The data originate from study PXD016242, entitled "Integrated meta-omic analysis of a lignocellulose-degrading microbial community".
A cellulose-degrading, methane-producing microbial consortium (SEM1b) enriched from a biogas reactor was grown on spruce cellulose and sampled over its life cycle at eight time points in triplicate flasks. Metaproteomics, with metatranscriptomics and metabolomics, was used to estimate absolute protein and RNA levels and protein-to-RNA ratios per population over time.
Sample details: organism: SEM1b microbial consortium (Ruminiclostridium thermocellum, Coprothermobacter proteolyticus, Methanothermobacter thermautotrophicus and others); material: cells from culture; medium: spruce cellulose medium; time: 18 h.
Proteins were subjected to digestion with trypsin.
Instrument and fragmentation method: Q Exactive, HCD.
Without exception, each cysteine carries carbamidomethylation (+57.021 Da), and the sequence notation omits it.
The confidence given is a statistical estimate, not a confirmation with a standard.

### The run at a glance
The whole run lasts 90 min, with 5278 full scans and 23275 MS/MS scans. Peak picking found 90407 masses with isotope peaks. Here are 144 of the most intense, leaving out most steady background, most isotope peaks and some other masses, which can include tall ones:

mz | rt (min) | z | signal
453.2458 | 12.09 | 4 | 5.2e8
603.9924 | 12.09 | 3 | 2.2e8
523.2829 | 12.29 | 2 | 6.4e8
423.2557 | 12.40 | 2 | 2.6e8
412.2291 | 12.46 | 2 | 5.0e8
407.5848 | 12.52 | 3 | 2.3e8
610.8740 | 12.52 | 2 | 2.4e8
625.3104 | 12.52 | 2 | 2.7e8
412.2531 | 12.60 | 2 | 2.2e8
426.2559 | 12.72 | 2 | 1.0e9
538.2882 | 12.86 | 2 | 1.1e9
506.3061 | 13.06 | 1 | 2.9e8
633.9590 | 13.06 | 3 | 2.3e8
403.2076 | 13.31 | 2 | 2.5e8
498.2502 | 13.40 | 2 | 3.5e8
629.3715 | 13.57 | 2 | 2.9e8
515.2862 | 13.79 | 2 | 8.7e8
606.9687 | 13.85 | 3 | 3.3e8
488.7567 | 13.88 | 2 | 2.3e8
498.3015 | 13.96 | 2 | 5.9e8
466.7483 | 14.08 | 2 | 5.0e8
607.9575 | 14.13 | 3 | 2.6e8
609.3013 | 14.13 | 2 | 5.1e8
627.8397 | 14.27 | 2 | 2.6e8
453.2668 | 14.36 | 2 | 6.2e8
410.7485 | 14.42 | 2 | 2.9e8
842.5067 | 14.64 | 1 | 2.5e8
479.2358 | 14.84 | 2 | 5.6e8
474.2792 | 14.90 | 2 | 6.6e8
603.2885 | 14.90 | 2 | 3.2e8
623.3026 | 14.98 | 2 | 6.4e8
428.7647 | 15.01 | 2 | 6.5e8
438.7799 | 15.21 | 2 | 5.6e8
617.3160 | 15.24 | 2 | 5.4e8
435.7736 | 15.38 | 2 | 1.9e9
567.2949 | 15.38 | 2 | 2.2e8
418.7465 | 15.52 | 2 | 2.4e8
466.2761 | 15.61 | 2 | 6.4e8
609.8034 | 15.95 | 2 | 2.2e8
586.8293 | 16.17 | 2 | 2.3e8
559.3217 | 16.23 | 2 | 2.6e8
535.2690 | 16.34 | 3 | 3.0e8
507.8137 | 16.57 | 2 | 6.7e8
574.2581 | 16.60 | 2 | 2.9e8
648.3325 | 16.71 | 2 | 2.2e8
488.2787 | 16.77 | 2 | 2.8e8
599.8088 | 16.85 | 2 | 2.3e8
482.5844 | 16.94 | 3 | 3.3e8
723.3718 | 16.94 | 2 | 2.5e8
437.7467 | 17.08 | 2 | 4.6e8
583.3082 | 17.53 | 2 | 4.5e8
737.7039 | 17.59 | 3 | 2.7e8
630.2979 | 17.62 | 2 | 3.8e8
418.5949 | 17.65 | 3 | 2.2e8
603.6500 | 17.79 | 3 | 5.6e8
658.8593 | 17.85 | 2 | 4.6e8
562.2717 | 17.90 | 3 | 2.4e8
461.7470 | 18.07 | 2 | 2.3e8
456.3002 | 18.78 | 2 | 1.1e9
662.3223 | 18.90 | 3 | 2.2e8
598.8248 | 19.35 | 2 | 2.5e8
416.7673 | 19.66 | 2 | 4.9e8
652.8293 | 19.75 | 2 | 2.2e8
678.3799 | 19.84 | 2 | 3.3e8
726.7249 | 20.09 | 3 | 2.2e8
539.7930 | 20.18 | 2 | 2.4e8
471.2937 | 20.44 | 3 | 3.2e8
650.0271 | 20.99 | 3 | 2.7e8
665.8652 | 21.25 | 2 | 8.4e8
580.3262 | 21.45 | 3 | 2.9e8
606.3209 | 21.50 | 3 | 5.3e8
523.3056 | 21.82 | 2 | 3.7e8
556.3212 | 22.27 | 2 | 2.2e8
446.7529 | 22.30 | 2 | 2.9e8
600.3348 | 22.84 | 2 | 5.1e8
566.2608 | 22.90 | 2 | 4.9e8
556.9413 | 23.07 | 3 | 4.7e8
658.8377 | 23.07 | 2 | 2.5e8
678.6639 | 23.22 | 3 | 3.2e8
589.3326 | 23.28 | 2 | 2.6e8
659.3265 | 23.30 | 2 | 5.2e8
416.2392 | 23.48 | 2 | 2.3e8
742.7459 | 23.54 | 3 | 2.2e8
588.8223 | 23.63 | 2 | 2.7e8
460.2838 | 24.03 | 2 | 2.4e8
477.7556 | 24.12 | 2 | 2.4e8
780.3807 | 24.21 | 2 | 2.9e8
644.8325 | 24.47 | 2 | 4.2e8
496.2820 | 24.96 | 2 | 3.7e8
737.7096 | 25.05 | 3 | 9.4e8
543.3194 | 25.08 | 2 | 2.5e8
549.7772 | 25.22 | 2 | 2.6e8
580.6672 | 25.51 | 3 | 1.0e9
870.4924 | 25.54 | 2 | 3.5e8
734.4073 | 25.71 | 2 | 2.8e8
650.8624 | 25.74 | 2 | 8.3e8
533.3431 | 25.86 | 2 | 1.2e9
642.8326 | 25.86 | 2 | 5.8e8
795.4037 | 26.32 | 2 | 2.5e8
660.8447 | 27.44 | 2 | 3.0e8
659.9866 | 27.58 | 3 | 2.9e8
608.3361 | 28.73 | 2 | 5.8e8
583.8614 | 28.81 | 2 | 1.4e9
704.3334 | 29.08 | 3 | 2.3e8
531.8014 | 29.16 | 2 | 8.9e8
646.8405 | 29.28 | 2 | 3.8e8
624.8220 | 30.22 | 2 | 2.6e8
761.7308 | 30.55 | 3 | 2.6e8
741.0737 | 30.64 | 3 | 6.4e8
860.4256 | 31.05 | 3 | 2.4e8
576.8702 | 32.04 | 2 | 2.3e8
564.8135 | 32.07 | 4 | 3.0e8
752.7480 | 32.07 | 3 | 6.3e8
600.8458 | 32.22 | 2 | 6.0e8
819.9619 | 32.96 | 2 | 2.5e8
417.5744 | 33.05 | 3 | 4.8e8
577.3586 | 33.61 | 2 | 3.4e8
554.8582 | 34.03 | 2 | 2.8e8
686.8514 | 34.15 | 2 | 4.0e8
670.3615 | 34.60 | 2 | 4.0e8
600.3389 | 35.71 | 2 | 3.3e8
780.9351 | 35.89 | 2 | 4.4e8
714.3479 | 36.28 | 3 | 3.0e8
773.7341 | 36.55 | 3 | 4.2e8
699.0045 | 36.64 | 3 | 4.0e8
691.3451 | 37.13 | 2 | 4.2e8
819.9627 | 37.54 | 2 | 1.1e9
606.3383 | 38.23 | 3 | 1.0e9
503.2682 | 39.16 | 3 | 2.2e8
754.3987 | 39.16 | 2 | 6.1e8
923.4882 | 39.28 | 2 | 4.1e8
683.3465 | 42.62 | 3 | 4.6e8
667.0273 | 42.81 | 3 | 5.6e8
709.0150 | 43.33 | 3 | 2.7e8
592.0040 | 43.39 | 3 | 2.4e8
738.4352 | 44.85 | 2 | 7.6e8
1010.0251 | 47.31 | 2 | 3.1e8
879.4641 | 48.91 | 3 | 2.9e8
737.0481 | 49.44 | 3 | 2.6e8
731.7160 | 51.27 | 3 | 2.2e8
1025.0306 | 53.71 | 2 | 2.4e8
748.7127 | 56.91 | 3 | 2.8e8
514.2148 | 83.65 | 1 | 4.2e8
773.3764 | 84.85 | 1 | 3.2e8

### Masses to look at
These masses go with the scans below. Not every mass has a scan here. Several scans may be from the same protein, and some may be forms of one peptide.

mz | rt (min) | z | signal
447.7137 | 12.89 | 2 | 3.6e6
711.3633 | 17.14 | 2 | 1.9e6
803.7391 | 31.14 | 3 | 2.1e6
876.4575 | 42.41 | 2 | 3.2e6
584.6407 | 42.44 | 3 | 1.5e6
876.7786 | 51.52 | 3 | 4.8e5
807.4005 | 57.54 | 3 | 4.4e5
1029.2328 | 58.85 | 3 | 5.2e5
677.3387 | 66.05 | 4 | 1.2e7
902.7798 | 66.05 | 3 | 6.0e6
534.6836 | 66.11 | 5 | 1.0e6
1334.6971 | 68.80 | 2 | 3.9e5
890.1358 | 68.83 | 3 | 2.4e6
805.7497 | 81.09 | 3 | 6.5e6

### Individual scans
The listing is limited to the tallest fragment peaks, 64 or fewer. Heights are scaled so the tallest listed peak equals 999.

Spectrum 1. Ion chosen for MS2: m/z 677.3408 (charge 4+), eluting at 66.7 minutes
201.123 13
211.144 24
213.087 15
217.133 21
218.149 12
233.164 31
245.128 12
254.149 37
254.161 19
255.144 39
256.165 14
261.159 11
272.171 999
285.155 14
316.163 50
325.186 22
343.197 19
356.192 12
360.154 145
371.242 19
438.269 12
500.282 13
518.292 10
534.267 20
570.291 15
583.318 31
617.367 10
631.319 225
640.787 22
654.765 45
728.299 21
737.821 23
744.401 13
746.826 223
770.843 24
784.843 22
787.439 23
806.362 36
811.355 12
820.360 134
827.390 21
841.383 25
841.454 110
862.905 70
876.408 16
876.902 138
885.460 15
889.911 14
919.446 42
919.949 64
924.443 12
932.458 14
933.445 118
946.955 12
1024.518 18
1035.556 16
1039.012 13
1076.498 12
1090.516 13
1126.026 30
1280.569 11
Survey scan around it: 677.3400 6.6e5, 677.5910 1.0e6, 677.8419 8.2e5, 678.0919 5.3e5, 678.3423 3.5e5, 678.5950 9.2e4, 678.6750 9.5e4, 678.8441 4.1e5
Top candidate: AIASLVSDEELNPDFILPLPFDPR + a potassium ion in place of a proton (+37.956 Da) (site open)
Match probability: 40%
Source protein: Malic protein NAD-binding protein (Cthe_0344, A3DCA3, Acetivibrio thermocellus), if the peptide is right
Labelled peaks: 272.17 -> y2, 534.27 -> y4, 631.32 -> y5, 316.16 -> y5 2+, 744.40 -> y6, 841.45 -> y7, 1076.50 -> y18 2+, 1126.03 -> y19 2+, 256.17 -> b3, 343.20 -> b4, 1280.57 -> b12, 254.16 -> y2-H2O, 255.14 -> y2-NH3, 325.19 -> b4-H2O, 438.27 -> b5-H2O, 201.12 -> SL internal, 211.14 -> LP internal, 213.09 -> PD internal, 217.13 -> PF-CO internal, 233.16 -> FI-CO internal, 245.13 -> PF internal, 261.16 -> FI internal, 360.15 -> PDF internal, 570.29 -> PLPFD internal

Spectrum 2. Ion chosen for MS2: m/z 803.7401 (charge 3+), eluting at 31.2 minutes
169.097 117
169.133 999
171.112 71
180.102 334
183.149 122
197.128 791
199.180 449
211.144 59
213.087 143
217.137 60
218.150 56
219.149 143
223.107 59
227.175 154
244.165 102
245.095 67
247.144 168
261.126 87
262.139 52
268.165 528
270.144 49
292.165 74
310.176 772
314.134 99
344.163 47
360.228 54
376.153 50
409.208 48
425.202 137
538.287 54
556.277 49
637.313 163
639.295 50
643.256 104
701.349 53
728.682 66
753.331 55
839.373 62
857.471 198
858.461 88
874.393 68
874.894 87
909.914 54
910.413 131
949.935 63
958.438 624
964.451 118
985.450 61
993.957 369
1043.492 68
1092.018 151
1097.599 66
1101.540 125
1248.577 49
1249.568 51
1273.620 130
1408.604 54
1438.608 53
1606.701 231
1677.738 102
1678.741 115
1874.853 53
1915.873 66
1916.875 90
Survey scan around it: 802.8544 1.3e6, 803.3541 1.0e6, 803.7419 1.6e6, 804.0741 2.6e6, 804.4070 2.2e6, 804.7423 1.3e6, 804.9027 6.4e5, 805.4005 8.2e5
Top candidate: IIPVAPATEEDWRTEYLDYK
Match probability: 99%
Source protein: Gamma-glutamyl phosphate reductase (proA, A3DC22, Acetivibrio thermocellus)
Labelled peaks: 310.18 -> y2, 425.20 -> y3, 538.29 -> y4, 701.35 -> y5, 1273.62 -> y9, 637.31 -> y9 2+, 874.39 -> y13 2+, 909.91 -> y14 2+, 1915.87 -> y15, 958.44 -> y15 2+, 993.96 -> y16 2+, 1043.49 -> y17 2+, 1092.02 -> y18 2+, 227.18 -> b2, 292.17 -> y2-H2O, 985.45 -> y16-NH3 2+, 199.18 -> a2, 268.17 -> PVA internal, 270.14 -> PAT internal, 643.26 -> PATEED internal, 874.89 -> y13 2+ iso1, 1916.88 -> y15 iso1

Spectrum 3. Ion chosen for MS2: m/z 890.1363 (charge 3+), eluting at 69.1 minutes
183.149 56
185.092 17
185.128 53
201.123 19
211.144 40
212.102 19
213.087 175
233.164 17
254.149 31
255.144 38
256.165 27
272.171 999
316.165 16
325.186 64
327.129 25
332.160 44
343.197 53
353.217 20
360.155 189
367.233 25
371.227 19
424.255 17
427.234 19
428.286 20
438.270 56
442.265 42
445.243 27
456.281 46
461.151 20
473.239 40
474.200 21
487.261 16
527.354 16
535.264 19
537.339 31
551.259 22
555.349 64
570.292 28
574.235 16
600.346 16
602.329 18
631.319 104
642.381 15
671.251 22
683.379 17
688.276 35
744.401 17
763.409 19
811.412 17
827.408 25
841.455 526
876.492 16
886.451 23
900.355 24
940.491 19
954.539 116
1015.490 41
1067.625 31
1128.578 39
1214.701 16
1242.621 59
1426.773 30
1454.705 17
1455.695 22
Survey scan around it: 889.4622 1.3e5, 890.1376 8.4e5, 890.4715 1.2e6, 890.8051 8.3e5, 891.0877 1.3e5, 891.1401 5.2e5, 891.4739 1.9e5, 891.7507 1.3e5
Top candidate: AIASLVSDEELNPDFILPLPFDPR
Match probability: 99%
Source protein: Malic protein NAD-binding protein (Cthe_0344, A3DCA3, Acetivibrio thermocellus)
Labelled peaks: 272.17 -> y2, 631.32 -> y5, 316.17 -> y5 2+, 744.40 -> y6, 841.46 -> y7, 954.54 -> y8, 1067.63 -> y9, 1214.70 -> y10, 1426.77 -> y12, 185.13 -> b2, 256.17 -> b3, 343.20 -> b4, 456.28 -> b5, 555.35 -> b6, 642.38 -> b7, 886.45 -> b9, 1015.49 -> b10, 1128.58 -> b11, 1242.62 -> b12, 1454.71 -> b14, 255.14 -> y2-NH3, 325.19 -> b4-H2O, 438.27 -> b5-H2O, 537.34 -> b6-H2O, 428.29 -> a5, 527.35 -> a6, 183.15 -> LP-CO internal, 185.09 -> PD-CO internal, 201.12 -> SL internal, 211.14 -> LP internal, 212.10 -> NP internal, 213.09 -> PD internal, 327.13 -> NPD internal, 360.16 -> PDF internal, 371.23 -> ASLV internal, 461.15 -> SDEE internal, 473.24 -> PDFI internal, 474.20 -> NPDF internal, 570.29 -> PLPFD internal, 683.38 -> PDFILP internal

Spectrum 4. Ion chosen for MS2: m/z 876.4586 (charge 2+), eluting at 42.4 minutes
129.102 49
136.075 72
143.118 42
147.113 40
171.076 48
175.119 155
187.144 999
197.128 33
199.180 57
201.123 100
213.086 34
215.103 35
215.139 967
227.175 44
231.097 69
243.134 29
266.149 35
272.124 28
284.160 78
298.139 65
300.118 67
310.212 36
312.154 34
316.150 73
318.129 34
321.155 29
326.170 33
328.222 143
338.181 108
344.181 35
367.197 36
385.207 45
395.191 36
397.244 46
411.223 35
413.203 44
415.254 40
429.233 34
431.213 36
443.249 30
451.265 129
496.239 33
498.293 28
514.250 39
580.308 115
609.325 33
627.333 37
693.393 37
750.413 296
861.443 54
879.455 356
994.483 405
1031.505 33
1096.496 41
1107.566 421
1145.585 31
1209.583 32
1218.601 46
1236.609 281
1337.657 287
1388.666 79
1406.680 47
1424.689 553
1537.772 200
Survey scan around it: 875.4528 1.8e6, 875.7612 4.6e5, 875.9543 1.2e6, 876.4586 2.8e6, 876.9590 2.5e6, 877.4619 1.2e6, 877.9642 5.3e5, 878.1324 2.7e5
Top candidate: TLLSTELDEGLELYR
Match probability: 99%
Source protein: Gamma-glutamyl phosphate reductase (proA, A3DC22, Acetivibrio thermocellus)
Labelled peaks: 175.12 -> y1, 338.18 -> y2, 451.27 -> y3, 580.31 -> y4, 693.39 -> y5, 750.41 -> y6, 879.46 -> y7, 994.48 -> y8, 1107.57 -> y9, 1236.61 -> y10, 1337.66 -> y11, 1424.69 -> y12, 1537.77 -> y13, 215.14 -> b2, 328.22 -> b3, 415.25 -> b4, 321.16 -> y2-NH3, 861.44 -> y7-H2O, 1218.60 -> y10-H2O, 1406.68 -> y12-H2O, 197.13 -> b2-H2O, 310.21 -> b3-H2O, 397.24 -> b4-H2O, 498.29 -> b5-H2O, 627.33 -> b6-H2O, 187.14 -> a2, 199.18 -> LL-CO internal, 201.12 -> LS internal, 213.09 -> TE-H2O internal, 227.18 -> LL internal, 231.10 -> TE internal, 243.13 -> EL internal, 300.12 -> STE-H2O internal, 318.13 -> STE internal, 326.17 -> TEL-H2O internal, 344.18 -> TEL internal, 431.21 -> LSTE internal, 136.08 -> imm(Y)

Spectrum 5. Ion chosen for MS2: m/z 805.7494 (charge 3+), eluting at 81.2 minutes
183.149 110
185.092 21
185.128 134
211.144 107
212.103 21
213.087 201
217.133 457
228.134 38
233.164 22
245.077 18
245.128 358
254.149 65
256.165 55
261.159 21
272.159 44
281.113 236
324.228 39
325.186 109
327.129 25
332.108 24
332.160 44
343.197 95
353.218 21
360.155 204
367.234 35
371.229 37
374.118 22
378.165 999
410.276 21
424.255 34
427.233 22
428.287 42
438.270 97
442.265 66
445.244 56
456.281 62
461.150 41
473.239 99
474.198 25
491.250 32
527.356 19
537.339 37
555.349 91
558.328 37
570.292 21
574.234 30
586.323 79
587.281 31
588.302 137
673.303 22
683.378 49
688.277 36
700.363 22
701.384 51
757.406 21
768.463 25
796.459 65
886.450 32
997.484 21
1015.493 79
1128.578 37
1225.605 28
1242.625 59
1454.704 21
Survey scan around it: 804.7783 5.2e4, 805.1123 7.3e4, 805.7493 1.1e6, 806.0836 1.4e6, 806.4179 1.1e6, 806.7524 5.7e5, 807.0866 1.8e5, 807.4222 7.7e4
Against scan 3, this peptide measures about 253.16 Da lighter. Recurring here: scan 3's b4, b5, b6, b9, b10, b11, b12 and b14. Moved by the same mass: that scan's y5 to 378.17 (y3 here), y6 to 491.25 (y4 here), y7 to 588.30 (y5 here), y8 to 701.38 (y6 here).
Top candidate: AIASLVSDEELNPDFILPLPFD
Match probability: 99%
Source protein: Malic protein NAD-binding protein (Cthe_0344, A3DCA3, Acetivibrio thermocellus)
Labelled peaks: 281.11 -> y2, 378.17 -> y3, 491.25 -> y4, 588.30 -> y5, 701.38 -> y6, 185.13 -> b2, 256.17 -> b3, 343.20 -> b4, 456.28 -> b5, 555.35 -> b6, 757.41 -> b8, 886.45 -> b9, 1015.49 -> b10, 1128.58 -> b11, 1242.63 -> b12, 1454.70 -> b14, 360.16 -> y3-H2O, 473.24 -> y4-H2O, 570.29 -> y5-H2O, 683.38 -> y6-H2O, 796.46 -> y7-H2O, 325.19 -> b4-H2O, 438.27 -> b5-H2O, 537.34 -> b6-H2O, 997.48 -> b10-H2O, 428.29 -> a5, 527.36 -> a6, 183.15 -> LP-CO internal, 185.09 -> PD-CO internal, 211.14 -> LP internal, 212.10 -> NP internal, 213.09 -> PD internal, 217.13 -> PF-CO internal, 228.13 -> LN internal, 233.16 -> FI-CO internal, 245.08 -> DE internal, 245.13 -> PF internal, 254.15 -> IAS-H2O internal, 261.16 -> FI internal, 272.16 -> IAS internal, 324.23 -> ILP internal, 327.13 -> NPD internal, 332.11 -> SDE internal, 371.23 -> ASLV internal, 374.12 -> DEE internal, 461.15 -> SDEE internal, 474.20 -> NPDF internal, 586.32 -> PDFIL internal

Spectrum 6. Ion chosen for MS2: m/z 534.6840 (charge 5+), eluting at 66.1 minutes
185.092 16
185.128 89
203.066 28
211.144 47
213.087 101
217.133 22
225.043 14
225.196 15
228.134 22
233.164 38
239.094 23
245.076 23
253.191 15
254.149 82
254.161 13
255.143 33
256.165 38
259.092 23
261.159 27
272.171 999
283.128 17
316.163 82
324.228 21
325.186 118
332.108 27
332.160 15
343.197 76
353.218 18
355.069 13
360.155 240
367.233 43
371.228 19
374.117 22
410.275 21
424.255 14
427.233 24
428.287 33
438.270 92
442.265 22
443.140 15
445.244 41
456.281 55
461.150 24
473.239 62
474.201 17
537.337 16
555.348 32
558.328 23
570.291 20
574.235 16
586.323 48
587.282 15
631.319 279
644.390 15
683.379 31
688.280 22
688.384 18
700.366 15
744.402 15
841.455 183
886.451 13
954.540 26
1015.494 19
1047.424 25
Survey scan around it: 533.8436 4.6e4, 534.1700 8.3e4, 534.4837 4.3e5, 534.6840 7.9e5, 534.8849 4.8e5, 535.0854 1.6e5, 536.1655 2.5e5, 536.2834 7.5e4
Top candidate: AIASLVSDEELNPDFILPLPFDPR picked at isotope +1
Match probability: 95%
Source protein: Malic protein NAD-binding protein (Cthe_0344, A3DCA3, Acetivibrio thermocellus)
Labelled peaks: 272.17 -> y2, 631.32 -> y5, 316.16 -> y5 2+, 744.40 -> y6, 841.46 -> y7, 954.54 -> y8, 185.13 -> b2, 256.17 -> b3, 343.20 -> b4, 456.28 -> b5, 555.35 -> b6, 886.45 -> b9, 1015.49 -> b10, 254.16 -> y2-H2O, 255.14 -> y2-NH3, 325.19 -> b4-H2O, 438.27 -> b5-H2O, 537.34 -> b6-H2O, 428.29 -> a5, 185.09 -> PD-CO internal, 203.07 -> SD internal, 211.14 -> LP internal, 213.09 -> PD internal, 228.13 -> LN internal, 233.16 -> FI-CO internal, 245.08 -> DE internal, 259.09 -> EE internal, 261.16 -> FI internal, 324.23 -> ILP internal, 332.11 -> SDE internal, 360.16 -> PDF internal, 371.23 -> ASLV internal, 374.12 -> DEE internal, 461.15 -> SDEE internal, 473.24 -> PDFI internal, 474.20 -> NPDF internal, 570.29 -> PLPFD internal, 586.32 -> PDFIL internal, 683.38 -> PDFILP internal

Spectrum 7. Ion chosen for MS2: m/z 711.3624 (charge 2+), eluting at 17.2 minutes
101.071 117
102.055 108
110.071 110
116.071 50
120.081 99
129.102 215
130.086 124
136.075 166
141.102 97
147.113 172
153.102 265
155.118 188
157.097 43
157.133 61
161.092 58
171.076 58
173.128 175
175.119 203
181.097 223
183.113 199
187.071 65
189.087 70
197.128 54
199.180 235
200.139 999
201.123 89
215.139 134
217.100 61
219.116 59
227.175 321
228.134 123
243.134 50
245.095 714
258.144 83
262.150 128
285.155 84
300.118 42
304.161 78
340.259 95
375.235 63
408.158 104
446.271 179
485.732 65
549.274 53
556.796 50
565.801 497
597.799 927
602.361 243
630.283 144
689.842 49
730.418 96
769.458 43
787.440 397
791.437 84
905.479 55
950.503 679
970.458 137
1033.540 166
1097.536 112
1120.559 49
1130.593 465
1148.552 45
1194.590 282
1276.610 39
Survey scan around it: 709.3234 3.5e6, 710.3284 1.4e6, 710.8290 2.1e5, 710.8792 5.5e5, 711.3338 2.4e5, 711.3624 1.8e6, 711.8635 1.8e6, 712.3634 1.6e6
Top candidate: NIPM[Oxidation]YGQGVALSR
Match probability: 99%
Source protein: Transcription termination/antitermination protein NusA (nusA, B5Y929, Coprothermobacter proteolyticus)
Labelled peaks: 175.12 -> y1, 262.15 -> y2, 375.24 -> y3, 446.27 -> y4, 602.36 -> y6, 730.42 -> y7, 787.44 -> y8, 950.50 -> y9, 1097.54 -> y10, 549.27 -> y10 2+, 1194.59 -> y11, 597.80 -> y11 2+, 228.13 -> b2, 1033.54 -> y10-CH4SO, 1130.59 -> y11-CH4SO, 565.80 -> y11-CH4SO 2+, 200.14 -> a2, 129.10 -> GV-CO internal, 157.10 -> GV internal, 173.13 -> LS-CO internal, 183.11 -> LS-H2O internal, 201.12 -> LS internal, 217.10 -> PM[Oxidation]-CO internal, 245.10 -> PM[Oxidation] internal, 285.16 -> QGV internal, 408.16 -> PM[Oxidation]Y internal, 101.07 -> imm(Q), 136.08 -> imm(Y)

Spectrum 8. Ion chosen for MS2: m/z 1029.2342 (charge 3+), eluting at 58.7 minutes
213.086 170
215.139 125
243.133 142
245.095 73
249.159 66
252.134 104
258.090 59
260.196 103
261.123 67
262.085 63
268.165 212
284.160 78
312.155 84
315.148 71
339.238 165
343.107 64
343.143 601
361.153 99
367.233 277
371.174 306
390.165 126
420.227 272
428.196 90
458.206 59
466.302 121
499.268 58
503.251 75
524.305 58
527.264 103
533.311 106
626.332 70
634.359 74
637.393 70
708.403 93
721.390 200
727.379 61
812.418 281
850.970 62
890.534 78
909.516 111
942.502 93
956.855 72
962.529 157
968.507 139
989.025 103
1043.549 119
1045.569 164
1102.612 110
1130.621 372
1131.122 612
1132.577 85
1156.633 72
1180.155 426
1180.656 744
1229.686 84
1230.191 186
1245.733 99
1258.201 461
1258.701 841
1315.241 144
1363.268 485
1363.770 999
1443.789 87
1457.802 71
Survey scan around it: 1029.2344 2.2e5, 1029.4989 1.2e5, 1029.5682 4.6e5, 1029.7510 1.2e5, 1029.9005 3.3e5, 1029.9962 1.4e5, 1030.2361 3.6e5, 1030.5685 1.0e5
Top candidate: VTCPIGVVGIIFESRPDALVQISTLCLK
Match probability: 99%
Source protein: Gamma-glutamyl phosphate reductase (proA, A3DC22, Acetivibrio thermocellus)
Labelled peaks: 260.20 -> y2, 420.23 -> y3, 533.31 -> y4, 634.36 -> y5, 721.39 -> y6, 962.53 -> y8, 1245.73 -> y11, 1457.80 -> y13, 850.97 -> y15 2+, 989.03 -> y17 2+, 1045.57 -> y18 2+, 1130.62 -> y20 2+, 1180.16 -> y21 2+, 1229.69 -> y22 2+, 1258.20 -> y23 2+, 1363.27 -> y25 2+, 361.15 -> b3, 458.21 -> b4, 727.38 -> b7, 343.14 -> b3-H2O, 268.17 -> PIG internal, 367.23 -> PIGV internal, 371.17 -> CPI internal, 428.20 -> CPIG internal, 466.30 -> PIGVV internal, 1131.12 -> y20 2+ iso1, 1180.66 -> y21 2+ iso1, 1230.19 -> y22 2+ iso1, 1258.70 -> y23 2+ iso1, 1363.77 -> y25 2+ iso1

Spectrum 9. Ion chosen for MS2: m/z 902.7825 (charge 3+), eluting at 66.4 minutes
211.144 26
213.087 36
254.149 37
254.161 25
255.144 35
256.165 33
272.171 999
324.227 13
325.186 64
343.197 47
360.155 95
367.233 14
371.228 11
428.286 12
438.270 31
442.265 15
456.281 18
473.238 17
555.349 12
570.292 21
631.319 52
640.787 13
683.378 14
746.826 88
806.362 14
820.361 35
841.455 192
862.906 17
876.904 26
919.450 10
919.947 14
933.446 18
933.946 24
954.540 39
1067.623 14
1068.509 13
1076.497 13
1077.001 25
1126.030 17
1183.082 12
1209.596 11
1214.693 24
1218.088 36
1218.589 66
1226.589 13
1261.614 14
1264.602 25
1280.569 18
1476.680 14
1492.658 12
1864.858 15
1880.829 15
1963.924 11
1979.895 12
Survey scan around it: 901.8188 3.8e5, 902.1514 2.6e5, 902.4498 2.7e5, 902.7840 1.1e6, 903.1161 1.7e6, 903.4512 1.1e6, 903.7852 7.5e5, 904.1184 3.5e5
Relative to scan 3, the neutral mass is about 37.94 Da heavier. Shared peaks include scan 3's b5, b6, y2, y5, y7, y8, y9 and y10. Moved by the same mass: scan 3's b12 to 1280.57, b14 to 1492.66.
Top candidate: AIASLVSDEELNPDFILPLPFDPR with a calcium ion in place of two protons (+37.947 Da) (unlocalised)
Match probability: 90%
Source protein: Malic protein NAD-binding protein (Cthe_0344, A3DCA3, Acetivibrio thermocellus)
Labelled peaks: 272.17 -> y2, 631.32 -> y5, 841.46 -> y7, 954.54 -> y8, 1067.62 -> y9, 1214.69 -> y10, 1076.50 -> y18 2+, 1126.03 -> y19 2+, 1261.61 -> y22 2+, 256.17 -> b3, 343.20 -> b4, 456.28 -> b5, 555.35 -> b6, 1280.57 -> b12, 1492.66 -> b14, 254.16 -> y2-H2O, 255.14 -> y2-NH3, 325.19 -> b4-H2O, 438.27 -> b5-H2O, 428.29 -> a5, 211.14 -> LP internal, 213.09 -> PD internal, 324.23 -> ILP internal, 360.16 -> PDF internal, 371.23 -> ASLV internal, 473.24 -> PDFI internal, 570.29 -> PLPFD internal, 683.38 -> PDFILP internal, 1077.00 -> y18 2+ iso1

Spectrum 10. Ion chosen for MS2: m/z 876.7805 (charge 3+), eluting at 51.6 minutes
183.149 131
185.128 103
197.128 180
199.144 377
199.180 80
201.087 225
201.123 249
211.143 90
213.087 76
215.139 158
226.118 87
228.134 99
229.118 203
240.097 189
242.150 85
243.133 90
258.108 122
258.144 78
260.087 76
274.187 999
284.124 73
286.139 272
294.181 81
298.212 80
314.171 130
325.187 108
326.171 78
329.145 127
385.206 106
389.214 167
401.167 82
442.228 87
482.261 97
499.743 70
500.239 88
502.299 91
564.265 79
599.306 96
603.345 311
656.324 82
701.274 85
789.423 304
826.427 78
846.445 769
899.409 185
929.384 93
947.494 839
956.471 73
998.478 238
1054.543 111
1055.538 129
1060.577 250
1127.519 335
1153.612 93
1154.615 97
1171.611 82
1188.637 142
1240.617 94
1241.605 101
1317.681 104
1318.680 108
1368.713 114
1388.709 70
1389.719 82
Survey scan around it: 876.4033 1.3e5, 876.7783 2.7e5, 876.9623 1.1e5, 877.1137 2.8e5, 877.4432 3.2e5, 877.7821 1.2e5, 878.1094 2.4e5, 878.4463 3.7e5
Top candidate: VVVGEDGENVELAEQLTGWTIDVR
Match probability: 99%
Source protein: Transcription termination/antitermination protein NusA (nusA, B5Y929, Coprothermobacter proteolyticus)
Labelled peaks: 274.19 -> y2, 389.21 -> y3, 502.30 -> y4, 603.35 -> y5, 789.42 -> y6, 846.45 -> y7, 947.49 -> y8, 1060.58 -> y9, 1188.64 -> y10, 1317.68 -> y11, 1388.71 -> y12, 199.14 -> b2, 298.21 -> b3, 599.31 -> b6, 656.32 -> b7, 899.41 -> b9, 998.48 -> b10, 1127.52 -> b11, 1171.61 -> y10-NH3, 185.13 -> LA internal, 197.13 -> LT-H2O internal, 201.09 -> AE internal, 201.12 -> VE-CO internal, 215.14 -> LT internal, 229.12 -> VE internal, 240.10 -> EQ-H2O internal, 242.15 -> QL internal, 243.13 -> EL internal, 258.11 -> EQ internal, 286.14 -> VGE internal, 314.17 -> ELA internal, 329.15 -> AEQ internal, 385.21 -> VVGE internal, 401.17 -> VGED internal, 442.23 -> LAEQ internal, 1318.68 -> y11 iso1, 1389.72 -> y12 iso1

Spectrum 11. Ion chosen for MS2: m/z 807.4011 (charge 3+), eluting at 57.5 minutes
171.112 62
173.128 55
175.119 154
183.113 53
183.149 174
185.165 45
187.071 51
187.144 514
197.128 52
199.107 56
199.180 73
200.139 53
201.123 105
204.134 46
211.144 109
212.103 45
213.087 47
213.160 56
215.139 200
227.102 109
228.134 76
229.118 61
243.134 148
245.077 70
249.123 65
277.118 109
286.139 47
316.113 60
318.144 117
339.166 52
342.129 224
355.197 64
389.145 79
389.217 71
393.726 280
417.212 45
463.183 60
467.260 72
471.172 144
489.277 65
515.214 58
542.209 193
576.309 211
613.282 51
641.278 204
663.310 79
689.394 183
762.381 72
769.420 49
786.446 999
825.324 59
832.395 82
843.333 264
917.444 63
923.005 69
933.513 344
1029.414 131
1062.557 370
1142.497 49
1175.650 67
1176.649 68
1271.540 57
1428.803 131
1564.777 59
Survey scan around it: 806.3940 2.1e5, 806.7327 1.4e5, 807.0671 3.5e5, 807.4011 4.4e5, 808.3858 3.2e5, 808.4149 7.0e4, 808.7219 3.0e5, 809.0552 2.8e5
Top candidate: TIPEDEAVSDWIEFPLSNLSR picked at isotope +2
Match probability: 90%
Source protein: Transcription termination/antitermination protein NusA (nusA, B5Y929, Coprothermobacter proteolyticus)
Labelled peaks: 175.12 -> y1, 489.28 -> y4, 576.31 -> y5, 689.39 -> y6, 786.45 -> y7, 393.73 -> y7 2+, 933.51 -> y8, 467.26 -> y8 2+, 1062.56 -> y9, 1175.65 -> y10, 215.14 -> b2, 769.42 -> y7-NH3, 197.13 -> b2-H2O, 187.14 -> a2, 171.11 -> AV internal, 173.13 -> LS-CO internal, 183.11 -> LS-H2O internal, 183.15 -> IP-CO internal, 199.11 -> PE-CO internal, 200.14 -> NL-CO internal, 201.12 -> LS internal, 211.14 -> IP internal, 227.10 -> PE internal, 228.13 -> NL internal, 243.13 -> IE internal, 245.08 -> ED internal, 249.12 -> EF-CO internal, 277.12 -> EF internal, 316.11 -> DEA internal, 342.13 -> PED internal, 389.15 -> SDW internal, 471.17 -> PEDE internal, 542.21 -> PEDEA internal, 641.28 -> PEDEAV internal, 1176.65 -> y10 iso1

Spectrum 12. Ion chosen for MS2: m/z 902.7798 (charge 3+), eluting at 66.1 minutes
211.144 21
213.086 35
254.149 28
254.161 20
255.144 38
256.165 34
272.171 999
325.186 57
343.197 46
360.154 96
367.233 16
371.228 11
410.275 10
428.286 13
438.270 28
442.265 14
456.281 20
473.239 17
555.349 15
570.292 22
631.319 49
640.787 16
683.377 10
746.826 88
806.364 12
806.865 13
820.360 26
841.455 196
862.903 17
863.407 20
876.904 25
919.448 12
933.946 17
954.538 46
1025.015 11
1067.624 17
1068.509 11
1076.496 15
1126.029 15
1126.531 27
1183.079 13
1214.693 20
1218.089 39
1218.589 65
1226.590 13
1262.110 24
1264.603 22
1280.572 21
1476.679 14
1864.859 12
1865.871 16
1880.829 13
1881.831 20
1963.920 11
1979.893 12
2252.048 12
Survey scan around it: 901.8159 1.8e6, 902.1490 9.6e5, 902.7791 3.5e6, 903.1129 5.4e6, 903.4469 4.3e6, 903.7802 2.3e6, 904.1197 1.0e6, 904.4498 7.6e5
Top candidate: AIASLVSDEELNPDFILPLPFDPR plus a calcium ion in place of two protons (+37.947 Da), site not determined
Match probability: 40%
Source protein: Malic protein NAD-binding protein (Cthe_0344, A3DCA3, Acetivibrio thermocellus), if the peptide is right
Labelled peaks: 272.17 -> y2, 631.32 -> y5, 841.46 -> y7, 954.54 -> y8, 1067.62 -> y9, 1214.69 -> y10, 1076.50 -> y18 2+, 1126.03 -> y19 2+, 256.17 -> b3, 343.20 -> b4, 456.28 -> b5, 555.35 -> b6, 1280.57 -> b12, 1865.87 -> b17, 254.16 -> y2-H2O, 255.14 -> y2-NH3, 325.19 -> b4-H2O, 438.27 -> b5-H2O, 428.29 -> a5, 211.14 -> LP internal, 213.09 -> PD internal, 360.15 -> PDF internal, 371.23 -> ASLV internal, 473.24 -> PDFI internal, 570.29 -> PLPFD internal, 683.38 -> PDFILP internal, 1126.53 -> y19 2+ iso1

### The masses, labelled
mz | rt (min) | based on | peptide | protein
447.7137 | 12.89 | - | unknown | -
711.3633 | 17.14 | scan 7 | NIPM[Oxidation]YGQGVALSR | nusA
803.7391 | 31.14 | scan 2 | IIPVAPATEEDWRTEYLDYK | proA
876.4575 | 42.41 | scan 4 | TLLSTELDEGLELYR | proA
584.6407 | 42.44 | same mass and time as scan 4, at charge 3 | TLLSTELDEGLELYR | proA
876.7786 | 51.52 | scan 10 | VVVGEDGENVELAEQLTGWTIDVR | nusA
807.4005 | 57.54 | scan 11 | TIPEDEAVSDWIEFPLSNLSR picked at isotope +2 | nusA
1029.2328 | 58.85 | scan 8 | VTCPIGVVGIIFESRPDALVQISTLCLK | proA
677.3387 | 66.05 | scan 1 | AIASLVSDEELNPDFILPLPFDPR with a potassium ion in place of a proton (+37.956 Da); the site is not settled (only a guess) | Malic protein NAD-binding protein (A3DCA3), if the peptide is right
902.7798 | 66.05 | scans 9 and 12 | AIASLVSDEELNPDFILPLPFDPR and a calcium ion in place of two protons (+37.947 Da), position not fixed by the fragments | Malic protein NAD-binding protein (A3DCA3)
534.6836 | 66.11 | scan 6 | AIASLVSDEELNPDFILPLPFDPR picked at isotope +1 | Malic protein NAD-binding protein (A3DCA3)
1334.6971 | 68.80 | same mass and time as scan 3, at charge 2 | AIASLVSDEELNPDFILPLPFDPR | Malic protein NAD-binding protein (A3DCA3)
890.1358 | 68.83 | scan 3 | AIASLVSDEELNPDFILPLPFDPR | Malic protein NAD-binding protein (A3DCA3)
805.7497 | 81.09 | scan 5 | AIASLVSDEELNPDFILPLPFD | Malic protein NAD-binding protein (A3DCA3)

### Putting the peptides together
- Scans 2, 4 and 8: 3 peptides of Gamma-glutamyl phosphate reductase (proA, A3DC22, Acetivibrio thermocellus). These scans cover residues 94-136 and 292-311 of its 431 residues.
- Scans 3, 5, 6 and 9: 2 peptides of Malic protein NAD-binding protein (Cthe_0344, A3DCA3, Acetivibrio thermocellus). These scans cover residues 346-369 of its 390 residues. Scans 1 and 12 may belong here too.
- Scans 7, 10 and 11: 3 peptides of Transcription termination/antitermination protein NusA (nusA, B5Y929, Coprothermobacter proteolyticus). These scans cover residues 78-98, 183-195 and 313-336 of its 343 residues.